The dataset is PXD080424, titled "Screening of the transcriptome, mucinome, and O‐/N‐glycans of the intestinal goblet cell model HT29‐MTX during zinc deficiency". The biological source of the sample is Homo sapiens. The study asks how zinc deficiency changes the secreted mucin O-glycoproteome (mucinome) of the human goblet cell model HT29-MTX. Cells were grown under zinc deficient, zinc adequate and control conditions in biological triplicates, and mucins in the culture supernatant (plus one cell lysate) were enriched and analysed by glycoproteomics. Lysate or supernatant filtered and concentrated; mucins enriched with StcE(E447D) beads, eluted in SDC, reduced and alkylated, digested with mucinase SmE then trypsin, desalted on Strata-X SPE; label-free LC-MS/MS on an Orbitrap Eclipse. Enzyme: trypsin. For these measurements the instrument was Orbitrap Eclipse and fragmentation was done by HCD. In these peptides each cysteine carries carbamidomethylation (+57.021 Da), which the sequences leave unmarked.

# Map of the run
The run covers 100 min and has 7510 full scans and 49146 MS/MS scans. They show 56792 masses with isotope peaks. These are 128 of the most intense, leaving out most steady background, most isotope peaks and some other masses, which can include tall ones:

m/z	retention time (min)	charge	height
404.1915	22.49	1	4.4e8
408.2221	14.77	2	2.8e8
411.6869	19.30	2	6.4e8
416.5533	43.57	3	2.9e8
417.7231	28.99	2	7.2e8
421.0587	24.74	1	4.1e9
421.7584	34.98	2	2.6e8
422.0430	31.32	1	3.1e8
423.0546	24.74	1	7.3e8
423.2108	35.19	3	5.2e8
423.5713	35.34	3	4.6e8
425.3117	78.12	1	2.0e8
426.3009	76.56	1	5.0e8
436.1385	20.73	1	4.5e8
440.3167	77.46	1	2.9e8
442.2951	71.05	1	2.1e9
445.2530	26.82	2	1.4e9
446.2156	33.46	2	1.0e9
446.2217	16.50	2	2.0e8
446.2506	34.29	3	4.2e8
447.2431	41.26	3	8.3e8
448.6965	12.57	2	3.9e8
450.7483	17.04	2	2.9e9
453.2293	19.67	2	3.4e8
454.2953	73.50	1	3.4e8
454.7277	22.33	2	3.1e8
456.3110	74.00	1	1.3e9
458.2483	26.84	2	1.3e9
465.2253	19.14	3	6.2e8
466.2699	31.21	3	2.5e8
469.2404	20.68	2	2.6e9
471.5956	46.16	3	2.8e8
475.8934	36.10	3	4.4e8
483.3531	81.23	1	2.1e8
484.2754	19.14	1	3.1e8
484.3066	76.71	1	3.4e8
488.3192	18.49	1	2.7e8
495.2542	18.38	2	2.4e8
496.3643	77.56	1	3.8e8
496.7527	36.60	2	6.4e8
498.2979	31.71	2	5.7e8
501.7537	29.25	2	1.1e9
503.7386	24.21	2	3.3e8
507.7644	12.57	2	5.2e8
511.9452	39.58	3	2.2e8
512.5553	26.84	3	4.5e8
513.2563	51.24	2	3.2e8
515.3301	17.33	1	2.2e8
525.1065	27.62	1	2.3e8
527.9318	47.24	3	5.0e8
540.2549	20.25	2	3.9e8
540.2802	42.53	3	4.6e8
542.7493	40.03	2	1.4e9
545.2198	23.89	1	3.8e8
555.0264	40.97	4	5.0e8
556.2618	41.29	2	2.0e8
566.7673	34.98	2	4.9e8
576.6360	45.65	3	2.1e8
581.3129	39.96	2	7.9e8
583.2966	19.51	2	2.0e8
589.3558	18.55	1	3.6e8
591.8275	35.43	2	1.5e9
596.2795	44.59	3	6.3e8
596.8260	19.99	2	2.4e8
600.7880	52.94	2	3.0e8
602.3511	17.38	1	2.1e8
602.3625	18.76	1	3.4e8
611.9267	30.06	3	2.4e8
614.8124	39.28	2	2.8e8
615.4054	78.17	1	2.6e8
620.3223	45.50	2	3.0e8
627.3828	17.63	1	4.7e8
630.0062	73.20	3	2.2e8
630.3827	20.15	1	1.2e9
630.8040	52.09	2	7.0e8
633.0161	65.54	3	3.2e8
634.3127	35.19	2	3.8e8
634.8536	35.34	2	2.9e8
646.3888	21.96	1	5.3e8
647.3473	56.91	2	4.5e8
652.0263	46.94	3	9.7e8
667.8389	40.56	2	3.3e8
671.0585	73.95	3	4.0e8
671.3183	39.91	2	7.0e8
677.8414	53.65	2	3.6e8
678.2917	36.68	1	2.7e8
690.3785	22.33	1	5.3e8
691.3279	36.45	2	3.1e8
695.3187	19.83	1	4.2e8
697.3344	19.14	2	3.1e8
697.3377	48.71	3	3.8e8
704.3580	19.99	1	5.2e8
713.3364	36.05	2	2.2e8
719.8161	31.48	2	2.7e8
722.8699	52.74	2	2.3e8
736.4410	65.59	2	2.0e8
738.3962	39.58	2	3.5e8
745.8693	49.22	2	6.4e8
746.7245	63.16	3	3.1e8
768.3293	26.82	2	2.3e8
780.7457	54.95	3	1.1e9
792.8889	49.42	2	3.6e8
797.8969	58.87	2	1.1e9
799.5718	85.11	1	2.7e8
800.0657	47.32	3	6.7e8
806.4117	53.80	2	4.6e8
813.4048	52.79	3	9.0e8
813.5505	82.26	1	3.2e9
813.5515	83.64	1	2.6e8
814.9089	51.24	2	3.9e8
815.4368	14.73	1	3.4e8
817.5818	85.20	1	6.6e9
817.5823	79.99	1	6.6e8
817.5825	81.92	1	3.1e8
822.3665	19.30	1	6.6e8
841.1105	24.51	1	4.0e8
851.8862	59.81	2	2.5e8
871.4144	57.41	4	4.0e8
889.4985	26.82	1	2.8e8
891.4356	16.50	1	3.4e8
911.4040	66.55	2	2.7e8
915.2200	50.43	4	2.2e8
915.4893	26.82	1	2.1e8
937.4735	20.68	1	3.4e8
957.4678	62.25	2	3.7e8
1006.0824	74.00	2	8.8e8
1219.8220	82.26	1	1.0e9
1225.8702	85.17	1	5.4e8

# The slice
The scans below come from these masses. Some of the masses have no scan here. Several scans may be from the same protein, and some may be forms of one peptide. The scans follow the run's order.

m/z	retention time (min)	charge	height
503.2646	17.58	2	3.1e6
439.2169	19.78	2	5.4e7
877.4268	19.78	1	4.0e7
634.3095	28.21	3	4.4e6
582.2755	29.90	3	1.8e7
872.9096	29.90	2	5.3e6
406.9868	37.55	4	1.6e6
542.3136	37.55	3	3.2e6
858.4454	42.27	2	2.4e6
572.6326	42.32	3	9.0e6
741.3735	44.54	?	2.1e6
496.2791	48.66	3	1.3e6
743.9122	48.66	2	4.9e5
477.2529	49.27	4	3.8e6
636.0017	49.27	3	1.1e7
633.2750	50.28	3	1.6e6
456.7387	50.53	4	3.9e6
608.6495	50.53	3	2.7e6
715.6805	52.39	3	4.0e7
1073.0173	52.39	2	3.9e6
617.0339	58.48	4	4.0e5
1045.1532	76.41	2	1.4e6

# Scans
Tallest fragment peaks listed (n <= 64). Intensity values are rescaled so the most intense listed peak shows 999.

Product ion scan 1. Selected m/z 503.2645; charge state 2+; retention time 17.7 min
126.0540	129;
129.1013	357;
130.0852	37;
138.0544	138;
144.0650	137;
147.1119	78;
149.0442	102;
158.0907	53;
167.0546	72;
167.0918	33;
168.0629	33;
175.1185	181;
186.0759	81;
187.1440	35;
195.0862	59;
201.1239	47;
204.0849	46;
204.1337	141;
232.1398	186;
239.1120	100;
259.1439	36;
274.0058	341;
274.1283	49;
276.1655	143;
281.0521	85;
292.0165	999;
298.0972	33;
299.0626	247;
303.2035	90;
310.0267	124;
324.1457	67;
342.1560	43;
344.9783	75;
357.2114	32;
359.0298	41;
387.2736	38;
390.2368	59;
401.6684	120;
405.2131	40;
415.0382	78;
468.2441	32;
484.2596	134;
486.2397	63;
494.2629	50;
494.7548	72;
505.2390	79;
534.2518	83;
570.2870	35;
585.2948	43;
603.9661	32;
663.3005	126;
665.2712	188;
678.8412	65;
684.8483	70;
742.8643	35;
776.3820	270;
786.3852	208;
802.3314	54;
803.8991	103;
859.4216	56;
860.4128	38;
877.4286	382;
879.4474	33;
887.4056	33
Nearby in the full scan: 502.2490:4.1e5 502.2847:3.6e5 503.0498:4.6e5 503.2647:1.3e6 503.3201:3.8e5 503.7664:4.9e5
Assigned peaks: y1-NH3 = 158.0907, y1 = 175.1185, y2-NH3 = 259.1439, y2 = 276.1655, y3 = 405.2131, precursor-H2O++ = 494.2629, precursor-NH3++ = 494.7548, y4 = 534.2518, y5 = 663.3005, y6 = 776.3820, y7-H2O = 859.4216, y7-NH3 = 860.4128, y7 = 877.4286
Top hit: KTLEEETR (prob. 99%)
From: Myosin-14 (MYH14, Q7Z406)

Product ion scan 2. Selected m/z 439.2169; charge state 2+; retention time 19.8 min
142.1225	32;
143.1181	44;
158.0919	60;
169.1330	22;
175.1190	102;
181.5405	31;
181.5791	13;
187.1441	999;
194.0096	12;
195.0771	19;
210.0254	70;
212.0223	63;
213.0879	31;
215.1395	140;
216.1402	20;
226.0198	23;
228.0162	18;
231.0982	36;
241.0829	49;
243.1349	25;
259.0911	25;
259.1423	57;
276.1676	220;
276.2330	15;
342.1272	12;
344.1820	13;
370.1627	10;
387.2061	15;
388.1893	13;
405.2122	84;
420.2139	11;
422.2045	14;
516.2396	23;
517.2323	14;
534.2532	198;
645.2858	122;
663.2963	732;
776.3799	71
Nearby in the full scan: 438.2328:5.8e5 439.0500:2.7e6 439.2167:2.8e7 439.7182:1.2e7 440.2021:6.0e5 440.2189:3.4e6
Against scan 1, the neutral mass is about 128.10 Da lighter. Shared peaks include that scan's y1, y2, y3, y4, y5 and y6.
Assigned peaks: y1-NH3 = 158.0919, y1 = 175.1190, a2 = 187.1441, int(ET-H2O) = 213.0879, b2 = 215.1395, b2 isotope = 216.1402, int(ET) = 231.0982, int(EE-H2O) = 241.0829, int(LE) = 243.1349, int(EE) = 259.0911, y2-NH3 = 259.1423, y2 = 276.1676, b3 = 344.1820, y3 = 405.2122, y4-H2O = 516.2396, y4 = 534.2532, y5-H2O = 645.2858, y5 = 663.2963, y6 = 776.3799
Top hit: TLEEETR (prob. 99%)
From: Myosin-14 (MYH14, Q7Z406)

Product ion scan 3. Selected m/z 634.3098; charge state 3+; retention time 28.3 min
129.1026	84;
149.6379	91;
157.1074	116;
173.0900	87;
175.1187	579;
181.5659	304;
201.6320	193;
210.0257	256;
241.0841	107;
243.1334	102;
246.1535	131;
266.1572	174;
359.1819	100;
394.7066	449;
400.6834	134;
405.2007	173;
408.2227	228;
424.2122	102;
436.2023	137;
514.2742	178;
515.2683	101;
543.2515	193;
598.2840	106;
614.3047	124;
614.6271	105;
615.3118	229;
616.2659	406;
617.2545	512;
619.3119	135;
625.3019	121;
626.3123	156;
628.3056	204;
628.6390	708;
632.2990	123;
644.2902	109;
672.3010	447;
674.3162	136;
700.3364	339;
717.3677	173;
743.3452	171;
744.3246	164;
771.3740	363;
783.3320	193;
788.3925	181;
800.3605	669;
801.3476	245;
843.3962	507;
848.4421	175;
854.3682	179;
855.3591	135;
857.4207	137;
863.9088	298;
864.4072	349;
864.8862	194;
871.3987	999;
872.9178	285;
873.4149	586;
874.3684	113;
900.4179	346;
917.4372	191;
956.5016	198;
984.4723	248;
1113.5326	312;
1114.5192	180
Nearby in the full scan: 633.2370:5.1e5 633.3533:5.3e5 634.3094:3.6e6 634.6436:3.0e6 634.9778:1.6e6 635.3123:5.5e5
Assigned peaks: y1 = 175.1187, y3++ = 201.6320, int(LE) = 243.1334, y4++ = 266.1572, y6++ = 359.1819, y7++ = 394.7066, b7++ = 400.6834, b8++ = 436.2023, y4-NH3 = 514.2742, b4 = 543.2515, y12++ = 615.3118, precursor-H2O+++ = 628.3056, precursor-NH3+++ = 628.6390, b5 = 672.3010, y6-NH3 = 700.3364, y6 = 717.3677, b6 = 743.3452, y7-NH3 = 771.3740, b7-NH3 = 783.3320, y7 = 788.3925, b7 = 800.3605, a8 = 843.3962, b8-NH3 = 854.3682, b16++ = 863.9088, y16-NH3++ = 864.4072, b8 = 871.3987, y16++ = 872.9178, y16++ isotope = 873.4149, y8-NH3 = 900.4179, y8 = 917.4372, b9 = 984.4723, b10 = 1113.5326
Top hit: RQEEEAGALEAGEEARR (prob. 99%)
From: Myosin-14 (MYH14, Q7Z406)

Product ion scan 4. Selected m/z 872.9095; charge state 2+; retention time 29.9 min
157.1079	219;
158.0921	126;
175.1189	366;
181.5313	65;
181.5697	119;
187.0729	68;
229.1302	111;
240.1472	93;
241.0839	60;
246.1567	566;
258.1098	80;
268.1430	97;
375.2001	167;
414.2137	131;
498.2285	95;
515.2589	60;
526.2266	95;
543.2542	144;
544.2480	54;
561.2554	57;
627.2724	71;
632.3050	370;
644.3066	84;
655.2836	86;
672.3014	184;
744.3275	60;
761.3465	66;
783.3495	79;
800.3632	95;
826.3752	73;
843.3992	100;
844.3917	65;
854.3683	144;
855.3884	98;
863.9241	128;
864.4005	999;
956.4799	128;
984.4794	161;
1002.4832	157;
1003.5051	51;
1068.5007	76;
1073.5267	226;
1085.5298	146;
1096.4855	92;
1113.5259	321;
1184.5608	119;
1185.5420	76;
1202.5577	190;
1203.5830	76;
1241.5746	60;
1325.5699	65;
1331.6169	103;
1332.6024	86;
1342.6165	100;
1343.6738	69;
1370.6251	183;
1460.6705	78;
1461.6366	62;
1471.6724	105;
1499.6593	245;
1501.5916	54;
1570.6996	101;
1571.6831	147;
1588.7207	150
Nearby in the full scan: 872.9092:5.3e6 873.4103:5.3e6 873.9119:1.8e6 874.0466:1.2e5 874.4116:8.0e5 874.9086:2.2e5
Compared with scan 3, the neutral mass is about 156.10 Da lighter. The peaks in common include that scan's b4, b5, b7, b9, b10 and y1. Moved by the same mass: that scan's y6 to 561.2554 (y5 here), y7 to 632.3050 (y6 here), y8 to 761.3465 (y7 here).
Assigned peaks: y1-H2O = 157.1079, y1-NH3 = 158.0921, y1 = 175.1189, int(GE) = 187.0729, y2-NH3 = 229.1302, y2 = 246.1567, int(QE) = 258.1098, b2-NH3 = 268.1430, y3 = 375.2001, b3 = 414.2137, a4 = 515.2589, b4-NH3 = 526.2266, b4 = 543.2542, y5-NH3 = 544.2480, y5 = 561.2554, y6 = 632.3050, a5 = 644.3066, b5-NH3 = 655.2836, b5 = 672.3014, y7-NH3 = 744.3275, y7 = 761.3465, b7 = 800.3632, b8-NH3 = 854.3683, precursor-H2O++ = 863.9241, precursor-NH3++ = 864.4005, a9 = 956.4799, b9 = 984.4794, y10 = 1002.4832, y11 = 1073.5267, a10 = 1085.5298, b10-NH3 = 1096.4855, b10 = 1113.5259, b11 = 1184.5608, y12-NH3 = 1185.5420, y12 = 1202.5577, b12 = 1241.5746, y13 = 1331.6169, b13 = 1370.6251, y14 = 1460.6705, a14 = 1471.6724, b14 = 1499.6593, b15 = 1570.6996, y15-NH3 = 1571.6831, y15 = 1588.7207
Top hit: RQEEEAGALEAGEEAR (prob. 99%)
From: Myosin-14 (MYH14, Q7Z406)

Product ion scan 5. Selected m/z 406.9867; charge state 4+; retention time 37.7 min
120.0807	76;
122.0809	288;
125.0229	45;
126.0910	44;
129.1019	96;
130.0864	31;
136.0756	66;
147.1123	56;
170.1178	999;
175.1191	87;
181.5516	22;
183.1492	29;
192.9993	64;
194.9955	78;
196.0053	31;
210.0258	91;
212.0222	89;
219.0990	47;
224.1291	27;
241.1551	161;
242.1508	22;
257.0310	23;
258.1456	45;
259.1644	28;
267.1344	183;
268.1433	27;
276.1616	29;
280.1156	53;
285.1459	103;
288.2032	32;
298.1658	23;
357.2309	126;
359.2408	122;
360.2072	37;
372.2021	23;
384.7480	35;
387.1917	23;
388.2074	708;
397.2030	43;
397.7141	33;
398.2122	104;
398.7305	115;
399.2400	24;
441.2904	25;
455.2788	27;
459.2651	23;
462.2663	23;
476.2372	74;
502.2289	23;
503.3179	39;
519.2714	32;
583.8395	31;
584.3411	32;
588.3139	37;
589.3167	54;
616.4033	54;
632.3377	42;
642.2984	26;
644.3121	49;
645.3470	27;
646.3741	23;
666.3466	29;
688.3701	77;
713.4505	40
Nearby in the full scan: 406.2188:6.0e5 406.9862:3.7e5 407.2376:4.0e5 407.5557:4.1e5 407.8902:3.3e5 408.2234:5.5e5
Assigned peaks: y1 = 175.1191, b7++ = 455.2788, y4 = 459.2651, b9++ = 583.8395, b9++ isotope = 584.3411, y5 = 588.3139
Top hit: RRLELQLQEVQGR (prob. 90%)
From: Myosin-14 (MYH14, Q7Z406)

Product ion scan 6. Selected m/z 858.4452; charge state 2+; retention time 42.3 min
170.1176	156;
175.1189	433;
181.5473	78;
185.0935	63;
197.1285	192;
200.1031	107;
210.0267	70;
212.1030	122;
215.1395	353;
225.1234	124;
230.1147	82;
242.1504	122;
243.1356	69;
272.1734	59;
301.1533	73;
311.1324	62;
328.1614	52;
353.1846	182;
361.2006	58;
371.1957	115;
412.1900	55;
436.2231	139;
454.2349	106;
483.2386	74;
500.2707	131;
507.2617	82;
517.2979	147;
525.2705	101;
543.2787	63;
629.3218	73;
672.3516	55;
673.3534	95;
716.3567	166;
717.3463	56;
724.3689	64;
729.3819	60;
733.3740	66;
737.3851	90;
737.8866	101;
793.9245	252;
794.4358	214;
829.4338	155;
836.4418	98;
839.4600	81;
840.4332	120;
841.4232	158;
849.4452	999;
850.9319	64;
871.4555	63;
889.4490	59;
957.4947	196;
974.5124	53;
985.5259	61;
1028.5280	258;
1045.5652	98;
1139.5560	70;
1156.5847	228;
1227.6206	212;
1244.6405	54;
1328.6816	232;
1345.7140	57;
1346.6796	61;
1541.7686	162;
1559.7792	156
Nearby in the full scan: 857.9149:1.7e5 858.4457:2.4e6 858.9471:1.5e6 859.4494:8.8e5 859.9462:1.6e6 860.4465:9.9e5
Assigned peaks: y1 = 175.1189, int(AQ) = 200.1031, int(QT-H2O) = 212.1030, a2 = 215.1395, b2-H2O = 225.1234, int(QT) = 230.1147, int(LQ) = 242.1504, b2 = 243.1356, int(QTA) = 301.1533, int(QAQ) = 328.1614, b3-H2O = 353.1846, b3 = 371.1957, b4-H2O = 454.2349, y3-NH3 = 500.2707, y3 = 517.2979, b5-H2O = 525.2705, b5 = 543.2787, y4-NH3 = 629.3218, y11++ = 673.3534, y5-NH3 = 716.3567, b7-H2O = 724.3689, y5 = 733.3740, y12++ = 737.3851, y12++ isotope = 737.8866, y13++ = 793.9245, y6-NH3 = 829.4338, precursor-H2O++ = 849.4452, y7-NH3 = 957.4947, y7 = 974.5124, y8-NH3 = 1028.5280, y8 = 1045.5652, y9-NH3 = 1156.5847, y10-NH3 = 1227.6206, y10 = 1244.6405, y11-NH3 = 1328.6816, y11 = 1345.7140, b13 = 1541.7686
Top hit: ELQTAQAQLSEWRR (prob. 99%)
From: Myosin-14 (MYH14, Q7Z406)

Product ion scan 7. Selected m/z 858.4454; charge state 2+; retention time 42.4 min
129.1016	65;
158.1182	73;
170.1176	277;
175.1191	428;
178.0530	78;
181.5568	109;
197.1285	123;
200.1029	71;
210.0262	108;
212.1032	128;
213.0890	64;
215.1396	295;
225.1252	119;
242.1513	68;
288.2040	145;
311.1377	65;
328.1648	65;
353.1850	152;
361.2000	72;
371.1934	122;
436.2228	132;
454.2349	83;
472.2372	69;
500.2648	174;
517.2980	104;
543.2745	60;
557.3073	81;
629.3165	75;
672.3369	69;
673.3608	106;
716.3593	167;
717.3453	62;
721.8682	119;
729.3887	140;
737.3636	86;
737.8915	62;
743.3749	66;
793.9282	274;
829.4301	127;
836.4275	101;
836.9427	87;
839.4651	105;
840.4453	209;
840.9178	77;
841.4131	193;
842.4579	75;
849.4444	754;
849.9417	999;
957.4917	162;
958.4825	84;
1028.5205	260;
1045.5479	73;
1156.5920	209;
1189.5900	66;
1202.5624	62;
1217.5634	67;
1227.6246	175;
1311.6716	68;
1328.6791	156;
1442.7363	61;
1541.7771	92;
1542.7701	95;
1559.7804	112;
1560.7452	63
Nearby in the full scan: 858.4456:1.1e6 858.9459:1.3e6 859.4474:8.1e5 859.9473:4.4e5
The same precursor as scan 6 and at about the same time. The peaks in common include that scan's b3, b5, b13, y1, y3, y8, y11++ and y13++.
Assigned peaks: y1 = 175.1191, int(AQ) = 200.1029, a2 = 215.1396, b2-H2O = 225.1252, int(LQ) = 242.1513, b3-H2O = 353.1850, b3 = 371.1934, b4-H2O = 454.2349, b4 = 472.2372, y3-NH3 = 500.2648, y3 = 517.2980, b5 = 543.2745, y4-NH3 = 629.3165, y11++ = 673.3608, y5-NH3 = 716.3593, y13++ = 793.9282, y6-NH3 = 829.4301, precursor-H2O++ = 849.4444, precursor-NH3++ = 849.9417, y7-NH3 = 957.4917, y8-NH3 = 1028.5205, y8 = 1045.5479, y9-NH3 = 1156.5920, y10-NH3 = 1227.6246, y11-NH3 = 1328.6791, b13 = 1541.7771, b13 isotope = 1542.7701
Top hit: ELQTAQAQLSEWRR (prob. 99%)
From: Myosin-14 (MYH14, Q7Z406)

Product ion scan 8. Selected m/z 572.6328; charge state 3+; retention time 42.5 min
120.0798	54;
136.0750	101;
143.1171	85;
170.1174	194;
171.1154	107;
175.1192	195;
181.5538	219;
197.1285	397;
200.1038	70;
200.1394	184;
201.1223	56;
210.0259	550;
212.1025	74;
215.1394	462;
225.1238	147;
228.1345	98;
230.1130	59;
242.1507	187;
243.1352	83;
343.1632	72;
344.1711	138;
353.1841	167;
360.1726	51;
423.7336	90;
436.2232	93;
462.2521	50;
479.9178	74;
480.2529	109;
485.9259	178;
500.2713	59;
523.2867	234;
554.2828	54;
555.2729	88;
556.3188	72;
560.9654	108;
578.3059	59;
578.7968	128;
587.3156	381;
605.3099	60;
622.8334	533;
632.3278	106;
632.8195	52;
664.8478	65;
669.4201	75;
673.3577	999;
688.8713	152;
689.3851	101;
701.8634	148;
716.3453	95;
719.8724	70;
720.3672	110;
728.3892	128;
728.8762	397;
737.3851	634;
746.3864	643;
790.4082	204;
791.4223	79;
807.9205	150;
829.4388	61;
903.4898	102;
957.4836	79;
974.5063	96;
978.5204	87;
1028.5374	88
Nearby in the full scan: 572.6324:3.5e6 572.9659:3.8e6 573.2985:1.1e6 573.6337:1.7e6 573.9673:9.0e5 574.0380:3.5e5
The same neutral mass as scan 6, at another charge and at about the same time. Recurring here: that scan's b2, y1, y7, y11++ and y12++.
Assigned peaks: y1 = 175.1192, int(AQ) = 200.1038, int(LS) = 201.1223, int(QT-H2O) = 212.1025, a2 = 215.1394, b2-H2O = 225.1238, int(QT) = 230.1130, int(LQ) = 242.1507, b2 = 243.1352, b3-H2O = 353.1841, y6++ = 423.7336, y3-NH3 = 500.2713, y8++ = 523.2867, y9-H2O++ = 578.3059, y9-NH3++ = 578.7968, y9++ = 587.3156, y10++ = 622.8334, y11-NH3++ = 664.8478, y11++ = 673.3577, y5-NH3 = 716.3453, y12-H2O++ = 728.3892, y12-NH3++ = 728.8762, y12++ = 737.3851, y6-NH3 = 829.4388, y7-NH3 = 957.4836, y7 = 974.5063, y8-NH3 = 1028.5374
Top hit: ELQTAQAQLSEWRR (prob. 99%)
From: Myosin-14 (MYH14, Q7Z406)

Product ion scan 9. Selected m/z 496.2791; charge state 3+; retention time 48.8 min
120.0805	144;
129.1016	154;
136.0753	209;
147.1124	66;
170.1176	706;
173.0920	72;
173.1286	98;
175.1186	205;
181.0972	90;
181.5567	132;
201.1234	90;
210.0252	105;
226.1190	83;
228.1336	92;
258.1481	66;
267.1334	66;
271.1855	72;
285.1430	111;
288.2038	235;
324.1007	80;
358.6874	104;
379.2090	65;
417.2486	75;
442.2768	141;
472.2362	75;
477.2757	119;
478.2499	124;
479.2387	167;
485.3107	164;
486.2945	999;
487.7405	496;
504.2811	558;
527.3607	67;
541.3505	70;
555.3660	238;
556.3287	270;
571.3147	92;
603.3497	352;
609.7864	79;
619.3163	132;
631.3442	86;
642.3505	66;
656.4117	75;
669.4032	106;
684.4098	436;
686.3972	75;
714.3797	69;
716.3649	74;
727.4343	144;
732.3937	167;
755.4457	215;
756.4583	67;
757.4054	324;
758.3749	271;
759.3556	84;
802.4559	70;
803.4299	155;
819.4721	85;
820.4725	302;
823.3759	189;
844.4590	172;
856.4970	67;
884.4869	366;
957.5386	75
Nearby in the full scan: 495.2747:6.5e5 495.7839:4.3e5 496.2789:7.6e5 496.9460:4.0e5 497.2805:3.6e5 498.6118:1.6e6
Assigned peaks: y1 = 175.1186, y2 = 288.2038, y3 = 417.2486, b4 = 442.2768, y4 = 504.2811, b5 = 555.3660, y5 = 603.3497, a6 = 656.4117, b6 = 684.4098, y6-H2O = 714.3797, y6 = 732.3937, b7 = 755.4457, y7 = 803.4299, a8 = 856.4970, b8 = 884.4869
Top hit: TRLALEAEVSELR (prob. 99%)
From: Myosin-14 (MYH14, Q7Z406)

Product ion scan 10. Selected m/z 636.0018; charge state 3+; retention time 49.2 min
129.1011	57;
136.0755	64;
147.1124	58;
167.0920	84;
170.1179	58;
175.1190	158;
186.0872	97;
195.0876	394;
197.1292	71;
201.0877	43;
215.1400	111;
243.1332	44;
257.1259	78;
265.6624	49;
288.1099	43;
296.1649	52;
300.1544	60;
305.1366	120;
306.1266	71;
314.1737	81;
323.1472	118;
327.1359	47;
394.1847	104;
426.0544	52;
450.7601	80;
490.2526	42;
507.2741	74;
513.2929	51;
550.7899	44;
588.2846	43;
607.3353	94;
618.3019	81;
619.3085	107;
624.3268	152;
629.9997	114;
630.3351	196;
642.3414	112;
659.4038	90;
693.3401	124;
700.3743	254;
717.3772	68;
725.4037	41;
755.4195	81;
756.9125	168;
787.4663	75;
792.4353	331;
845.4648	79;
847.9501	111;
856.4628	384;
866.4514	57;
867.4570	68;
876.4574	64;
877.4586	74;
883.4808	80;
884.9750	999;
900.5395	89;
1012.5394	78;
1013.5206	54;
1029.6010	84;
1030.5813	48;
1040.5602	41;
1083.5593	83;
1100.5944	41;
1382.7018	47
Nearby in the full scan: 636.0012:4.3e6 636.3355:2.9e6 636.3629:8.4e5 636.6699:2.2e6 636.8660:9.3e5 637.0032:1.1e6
Assigned peaks: a2 = 167.0920, y1 = 175.1190, int(GQ) = 186.0872, b2 = 195.0876, int(AE) = 201.0877, int(EL-CO) = 215.1400, int(EL) = 243.1332, int(GQA) = 257.1259, y4++ = 265.6624, int(ELA-H2O) = 296.1649, b3-H2O = 305.1366, b3-NH3 = 306.1266, int(ELA) = 314.1737, b3 = 323.1472, b4 = 394.1847, y7++ = 450.7601, b5-NH3 = 490.2526, b5 = 507.2741, y4-NH3 = 513.2929, y9++ = 550.7899, y10++ = 607.3353, b12++ = 624.3268, precursor-H2O+++ = 629.9997, precursor-NH3+++ = 630.3351, y5-NH3 = 642.3414, b7 = 693.3401, y12++ = 700.3743, y6-NH3 = 755.4195, y13++ = 756.9125, y14++ = 792.4353, y15-NH3++ = 847.9501, y15++ = 856.4628, b16++ = 866.4514, y16-NH3++ = 876.4574, b9 = 877.4586, y7-NH3 = 883.4808, y16++ = 884.9750, y8-NH3 = 1012.5394, y9-NH3 = 1083.5593, y9 = 1100.5944, y12-NH3 = 1382.7018
Top hit: HGQALGELAEQLEQARR (prob. 99%)
From: Myosin-14 (MYH14, Q7Z406)

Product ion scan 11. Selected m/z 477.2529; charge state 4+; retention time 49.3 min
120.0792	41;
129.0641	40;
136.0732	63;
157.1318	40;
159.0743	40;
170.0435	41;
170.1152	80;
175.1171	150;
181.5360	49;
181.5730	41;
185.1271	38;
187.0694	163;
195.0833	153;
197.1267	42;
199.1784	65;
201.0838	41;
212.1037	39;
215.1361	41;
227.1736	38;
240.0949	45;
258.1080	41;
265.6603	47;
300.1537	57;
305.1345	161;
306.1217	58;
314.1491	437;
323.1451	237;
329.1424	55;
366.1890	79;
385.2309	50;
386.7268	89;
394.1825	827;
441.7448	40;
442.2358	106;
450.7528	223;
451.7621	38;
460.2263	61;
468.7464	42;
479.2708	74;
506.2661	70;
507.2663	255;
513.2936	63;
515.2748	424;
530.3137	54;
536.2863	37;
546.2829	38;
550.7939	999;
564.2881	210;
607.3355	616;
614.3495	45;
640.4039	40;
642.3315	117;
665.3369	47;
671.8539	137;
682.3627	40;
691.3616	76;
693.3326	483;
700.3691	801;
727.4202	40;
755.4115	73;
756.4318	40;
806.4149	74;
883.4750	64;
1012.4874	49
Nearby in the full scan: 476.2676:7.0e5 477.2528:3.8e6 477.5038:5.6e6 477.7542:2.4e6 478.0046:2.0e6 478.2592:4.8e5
The same neutral mass as scan 10, at another charge and at about the same time. Recurring here: that scan's b5, b7, y1, y4++, y7++, y9++, y10++ and y12++.
Assigned peaks: int(AL-CO) = 157.1318, int(GE-CO) = 159.0743, y1 = 175.1171, int(AL) = 185.1271, int(GE) = 187.0694, int(EQ) = 258.1080, y4++ = 265.6603, int(LGE) = 300.1537, b3-H2O = 305.1345, b3-NH3 = 306.1217, b3 = 323.1451, int(AEQ) = 329.1424, a4 = 366.1890, y3-NH3 = 385.2309, y6++ = 386.7268, b4 = 394.1825, y7-H2O++ = 441.7448, y7-NH3++ = 442.2358, y7++ = 450.7528, a5 = 479.2708, y8-H2O++ = 506.2661, b5 = 507.2663, y4-NH3 = 513.2936, y8++ = 515.2748, y4 = 530.3137, b6-H2O = 546.2829, y9++ = 550.7939, b6 = 564.2881, y10++ = 607.3355, y5-NH3 = 642.3315, a7 = 665.3369, y11++ = 671.8539, y12-H2O++ = 691.3616, b7 = 693.3326, y12++ = 700.3691, y6-NH3 = 755.4115, b8 = 806.4149, y7-NH3 = 883.4750
Top hit: HGQALGELAEQLEQARR (prob. 99%)
From: Myosin-14 (MYH14, Q7Z406)

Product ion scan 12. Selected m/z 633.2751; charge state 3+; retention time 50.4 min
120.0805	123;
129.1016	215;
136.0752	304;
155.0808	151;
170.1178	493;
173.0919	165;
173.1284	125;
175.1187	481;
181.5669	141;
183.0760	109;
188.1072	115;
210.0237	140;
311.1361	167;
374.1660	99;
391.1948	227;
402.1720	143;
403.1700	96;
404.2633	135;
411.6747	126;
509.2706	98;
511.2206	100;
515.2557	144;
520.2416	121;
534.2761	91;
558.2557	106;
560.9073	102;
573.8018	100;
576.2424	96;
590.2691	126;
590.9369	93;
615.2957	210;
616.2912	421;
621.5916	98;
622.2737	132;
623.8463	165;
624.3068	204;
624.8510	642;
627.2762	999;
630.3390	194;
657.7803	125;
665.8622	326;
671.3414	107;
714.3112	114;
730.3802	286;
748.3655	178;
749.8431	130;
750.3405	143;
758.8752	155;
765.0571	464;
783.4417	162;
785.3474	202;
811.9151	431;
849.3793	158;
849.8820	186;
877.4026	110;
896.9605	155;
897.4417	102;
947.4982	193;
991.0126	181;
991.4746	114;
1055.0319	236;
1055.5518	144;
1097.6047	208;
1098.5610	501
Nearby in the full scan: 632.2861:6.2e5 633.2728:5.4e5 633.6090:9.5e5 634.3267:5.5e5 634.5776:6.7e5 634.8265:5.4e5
Assigned peaks: a2 = 173.0919, y1 = 175.1187, b2-H2O = 183.0760, b3-H2O = 311.1361, y3-NH3 = 374.1660, y3 = 391.1948, y4 = 520.2416, y16+++ = 590.2691, y5-NH3 = 616.2912, precursor-H2O+++ = 627.2762, y12++ = 714.3112, y6 = 748.3655, y14++ = 785.3474, y15++ = 849.3793, y15++ isotope = 849.8820, y7 = 877.4026
Top hit: EAQAALAEAQEDLESER, carrying a calcium ion in place of two protons (+37.947 Da) at an undetermined site (prob. 40%)
From: Myosin-14 (MYH14, Q7Z406), if the peptide is right

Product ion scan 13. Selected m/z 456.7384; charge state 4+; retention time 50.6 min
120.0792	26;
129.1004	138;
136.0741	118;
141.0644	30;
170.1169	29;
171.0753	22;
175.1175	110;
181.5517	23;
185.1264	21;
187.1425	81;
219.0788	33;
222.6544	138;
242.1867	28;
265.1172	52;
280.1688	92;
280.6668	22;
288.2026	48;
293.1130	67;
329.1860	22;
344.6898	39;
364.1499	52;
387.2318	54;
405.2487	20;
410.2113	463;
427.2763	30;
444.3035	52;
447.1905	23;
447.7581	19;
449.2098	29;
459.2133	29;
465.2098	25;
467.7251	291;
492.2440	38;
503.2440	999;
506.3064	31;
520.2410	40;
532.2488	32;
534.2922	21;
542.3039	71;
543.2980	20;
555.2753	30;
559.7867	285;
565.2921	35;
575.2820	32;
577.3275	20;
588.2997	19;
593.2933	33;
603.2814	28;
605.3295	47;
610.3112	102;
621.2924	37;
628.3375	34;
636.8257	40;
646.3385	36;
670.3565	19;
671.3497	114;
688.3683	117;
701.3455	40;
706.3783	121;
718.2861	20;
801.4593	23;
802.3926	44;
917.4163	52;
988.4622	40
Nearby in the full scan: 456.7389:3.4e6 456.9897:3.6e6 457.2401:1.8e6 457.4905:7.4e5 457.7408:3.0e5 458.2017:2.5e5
Assigned peaks: imm. Y = 136.0741, y1 = 175.1175, int(IA) = 185.1264, y3++ = 222.6544, b2 = 242.1867, int(YE-CO) = 265.1172, y4++ = 280.1688, y2 = 288.2026, int(YE) = 293.1130, y5++ = 344.6898, int(YEA) = 364.1499, b3 = 405.2487, y6++ = 410.2113, y3-NH3 = 427.2763, y3 = 444.3035, y7-NH3++ = 459.2133, y7++ = 467.7251, int(KYEA) = 492.2440, y8++ = 503.2440, b4 = 534.2922, y4-NH3 = 542.3039, y9++ = 559.7867, b5-NH3 = 588.2997, b5 = 605.3295, y10++ = 610.3112, y11-H2O++ = 636.8257, y5-H2O = 670.3565, y5-NH3 = 671.3497, y5 = 688.3683, y12-H2O++ = 701.3455, b6 = 706.3783, b7-H2O = 801.4593, y6-NH3 = 802.3926, y7-NH3 = 917.4163, y8-NH3 = 988.4622
Top hit: LKYEATIADMEDRLR (prob. 98%)
From: Myosin-14 (MYH14, Q7Z406)

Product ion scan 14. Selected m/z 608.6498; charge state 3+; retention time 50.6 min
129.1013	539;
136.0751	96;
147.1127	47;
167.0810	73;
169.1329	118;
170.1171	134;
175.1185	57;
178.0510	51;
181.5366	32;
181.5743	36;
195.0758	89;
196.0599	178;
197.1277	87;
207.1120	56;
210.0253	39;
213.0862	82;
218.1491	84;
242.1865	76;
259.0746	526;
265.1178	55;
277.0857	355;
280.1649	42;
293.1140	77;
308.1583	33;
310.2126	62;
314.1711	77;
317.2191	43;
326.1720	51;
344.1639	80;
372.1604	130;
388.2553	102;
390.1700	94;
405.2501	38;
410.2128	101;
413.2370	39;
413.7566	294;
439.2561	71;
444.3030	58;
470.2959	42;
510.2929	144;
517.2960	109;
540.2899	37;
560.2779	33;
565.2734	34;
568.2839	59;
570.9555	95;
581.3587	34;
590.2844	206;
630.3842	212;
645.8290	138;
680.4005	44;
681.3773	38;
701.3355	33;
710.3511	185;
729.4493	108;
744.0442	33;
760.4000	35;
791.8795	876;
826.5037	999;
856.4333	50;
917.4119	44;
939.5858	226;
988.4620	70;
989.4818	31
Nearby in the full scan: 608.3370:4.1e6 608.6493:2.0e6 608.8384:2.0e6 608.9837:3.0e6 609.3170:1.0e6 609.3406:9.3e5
Same neutral mass as scan 13, in a different charge state and at about the same time. The peaks in common include that scan's b2, b3, y1, y3, y4++ and y6++.
Assigned peaks: imm. Y = 136.0751, y1 = 175.1185, b2 = 242.1865, y4++ = 280.1649, b3 = 405.2501, y6++ = 410.2128, y3 = 444.3030, b10-NH3++ = 560.2779, y14+++ = 570.9555, y11++ = 645.8290, y12-H2O++ = 701.3355, y12++ = 710.3511, y13++ = 791.8795, y7-NH3 = 917.4119, y8-NH3 = 988.4620
Top hit: LKYEATIADMEDRLR (prob. 99%)
From: Myosin-14 (MYH14, Q7Z406)

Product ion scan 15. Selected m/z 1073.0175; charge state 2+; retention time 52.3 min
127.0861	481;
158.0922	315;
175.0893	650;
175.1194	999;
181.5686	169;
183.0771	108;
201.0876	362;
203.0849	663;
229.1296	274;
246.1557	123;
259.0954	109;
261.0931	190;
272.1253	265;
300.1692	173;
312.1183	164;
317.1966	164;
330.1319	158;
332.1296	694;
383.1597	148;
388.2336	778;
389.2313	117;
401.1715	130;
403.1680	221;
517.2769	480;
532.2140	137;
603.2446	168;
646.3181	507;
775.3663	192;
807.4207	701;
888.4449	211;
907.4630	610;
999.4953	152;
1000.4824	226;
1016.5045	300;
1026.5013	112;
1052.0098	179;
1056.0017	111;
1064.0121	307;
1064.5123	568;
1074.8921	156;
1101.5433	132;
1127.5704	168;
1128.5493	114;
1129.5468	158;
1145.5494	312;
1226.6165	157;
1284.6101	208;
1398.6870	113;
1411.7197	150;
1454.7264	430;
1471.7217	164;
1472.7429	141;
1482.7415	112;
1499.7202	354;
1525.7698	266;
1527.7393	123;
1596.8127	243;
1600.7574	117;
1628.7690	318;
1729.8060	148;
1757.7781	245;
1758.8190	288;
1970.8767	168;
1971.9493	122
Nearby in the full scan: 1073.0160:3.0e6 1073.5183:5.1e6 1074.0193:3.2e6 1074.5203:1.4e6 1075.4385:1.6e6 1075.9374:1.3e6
Assigned peaks: y1-NH3 = 158.0922, a2 = 175.0893, y1 = 175.1194, int(EA-H2O) = 183.0771, int(EA) = 201.0876, b2 = 203.0849, y2-NH3 = 229.1296, y2 = 246.1557, int(EE) = 259.0954, int(ME) = 261.0931, int(AEA) = 272.1253, y3-NH3 = 300.1692, int(EAE-H2O) = 312.1183, y3 = 317.1966, int(EAE) = 330.1319, b3 = 332.1296, y4 = 388.2336, int(EAEA) = 401.1715, b4 = 403.1680, y5 = 517.2769, b5 = 532.2140, b6 = 603.2446, y6 = 646.3181, y7 = 775.3663, y15++ = 807.4207, y8 = 888.4449, y17++ = 907.4630, b10 = 1000.4824, y9 = 1016.5045, precursor-H2O++ = 1064.0121, precursor-NH3++ = 1064.5123, a11 = 1101.5433, b11 = 1129.5468, y10 = 1145.5494, y11-NH3 = 1284.6101, y13-NH3 = 1454.7264, y13 = 1471.7217, b14 = 1499.7202, y14-NH3 = 1525.7698, y15-NH3 = 1596.8127, b15 = 1628.7690, a16 = 1729.8060, b16 = 1757.7781, b19 = 1970.8767
Top hit: AMEAEAAGLREQLEEEAAAR (prob. 99%)
From: Myosin-14 (MYH14, Q7Z406)

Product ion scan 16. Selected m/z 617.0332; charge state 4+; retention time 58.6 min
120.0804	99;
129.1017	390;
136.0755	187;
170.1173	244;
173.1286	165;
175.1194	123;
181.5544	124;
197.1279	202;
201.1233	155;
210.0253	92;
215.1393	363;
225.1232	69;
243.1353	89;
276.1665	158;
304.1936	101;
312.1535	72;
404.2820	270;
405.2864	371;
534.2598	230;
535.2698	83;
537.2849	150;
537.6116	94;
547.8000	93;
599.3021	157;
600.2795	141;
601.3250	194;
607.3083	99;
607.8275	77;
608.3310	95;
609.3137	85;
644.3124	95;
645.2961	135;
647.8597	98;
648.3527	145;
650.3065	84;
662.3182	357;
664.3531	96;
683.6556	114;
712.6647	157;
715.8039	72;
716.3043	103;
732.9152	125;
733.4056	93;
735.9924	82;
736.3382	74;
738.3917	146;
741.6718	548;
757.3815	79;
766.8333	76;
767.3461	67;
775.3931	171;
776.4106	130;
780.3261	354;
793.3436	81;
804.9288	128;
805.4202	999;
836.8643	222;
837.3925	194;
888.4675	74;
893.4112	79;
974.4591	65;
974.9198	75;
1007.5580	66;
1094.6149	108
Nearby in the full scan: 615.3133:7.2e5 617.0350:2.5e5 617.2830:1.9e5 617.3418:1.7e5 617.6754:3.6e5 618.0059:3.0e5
Assigned peaks: y1 = 175.1194, a2 = 215.1393, b2-H2O = 225.1232, b2 = 243.1353, y2 = 276.1665, b3-H2O = 312.1535, y4 = 534.2598, y5-H2O = 644.3124, y5-NH3 = 645.2961, y5 = 662.3182, y17+++ = 683.6556, y18+++ = 712.6647, b13-H2O++ = 715.8039, b13-NH3++ = 716.3043, y19+++ = 741.6718, y6-H2O = 757.3815, y6 = 775.3931, b14-H2O++ = 780.3261, b15-H2O++ = 836.8643, y7 = 888.4675, b16-H2O++ = 893.4112, y16++ = 974.4591
Top hit: ELSSTEAQLHDAQELLQEETR, carrying a calcium ion in place of two protons (+37.947 Da) at an undetermined site (prob. 40%)
From: Myosin-14 (MYH14, Q7Z406), if the peptide is right

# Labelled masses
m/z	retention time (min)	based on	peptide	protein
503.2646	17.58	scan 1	KTLEEETR	MYH14
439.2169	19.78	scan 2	TLEEETR	MYH14
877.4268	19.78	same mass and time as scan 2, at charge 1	TLEEETR	MYH14
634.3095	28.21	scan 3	RQEEEAGALEAGEEARR	MYH14
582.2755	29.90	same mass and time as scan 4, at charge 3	RQEEEAGALEAGEEAR	MYH14
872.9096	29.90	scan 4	RQEEEAGALEAGEEAR	MYH14
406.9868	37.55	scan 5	RRLELQLQEVQGR	MYH14
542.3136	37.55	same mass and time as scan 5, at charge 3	RRLELQLQEVQGR	MYH14
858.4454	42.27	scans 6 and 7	ELQTAQAQLSEWRR	MYH14
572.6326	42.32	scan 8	ELQTAQAQLSEWRR	MYH14
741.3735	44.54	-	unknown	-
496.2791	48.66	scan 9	TRLALEAEVSELR	MYH14
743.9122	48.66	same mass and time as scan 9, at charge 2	TRLALEAEVSELR	MYH14
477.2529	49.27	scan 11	HGQALGELAEQLEQARR	MYH14
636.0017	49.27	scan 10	HGQALGELAEQLEQARR	MYH14
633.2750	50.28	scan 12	EAQAALAEAQEDLESER plus a calcium ion in place of two protons (+37.947 Da), site not determined (only a guess)	MYH14, if the peptide is right
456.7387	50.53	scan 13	LKYEATIADMEDRLR	MYH14
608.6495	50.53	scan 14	LKYEATIADMEDRLR	MYH14
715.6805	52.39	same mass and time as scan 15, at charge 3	AMEAEAAGLREQLEEEAAAR	MYH14
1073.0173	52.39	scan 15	AMEAEAAGLREQLEEEAAAR	MYH14
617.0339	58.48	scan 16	ELSSTEAQLHDAQELLQEETR plus a calcium ion in place of two protons (+37.947 Da), site not determined (only a guess)	MYH14, if the peptide is right
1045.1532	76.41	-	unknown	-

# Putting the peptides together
- Scans 1, 2, 3, 4, 5, 6, 7, 8, 9, 10, 11, 13, 14 and 15: 10 peptides of Myosin-14 (MYH14, Q7Z406). These scans cover residues 1047-1061, 1198-1205, 1218-1234, 1242-1254, 1272-1284, 1357-1376 and 1382-1412 of its 1995 residues. Scans 12 and 16 may belong here too.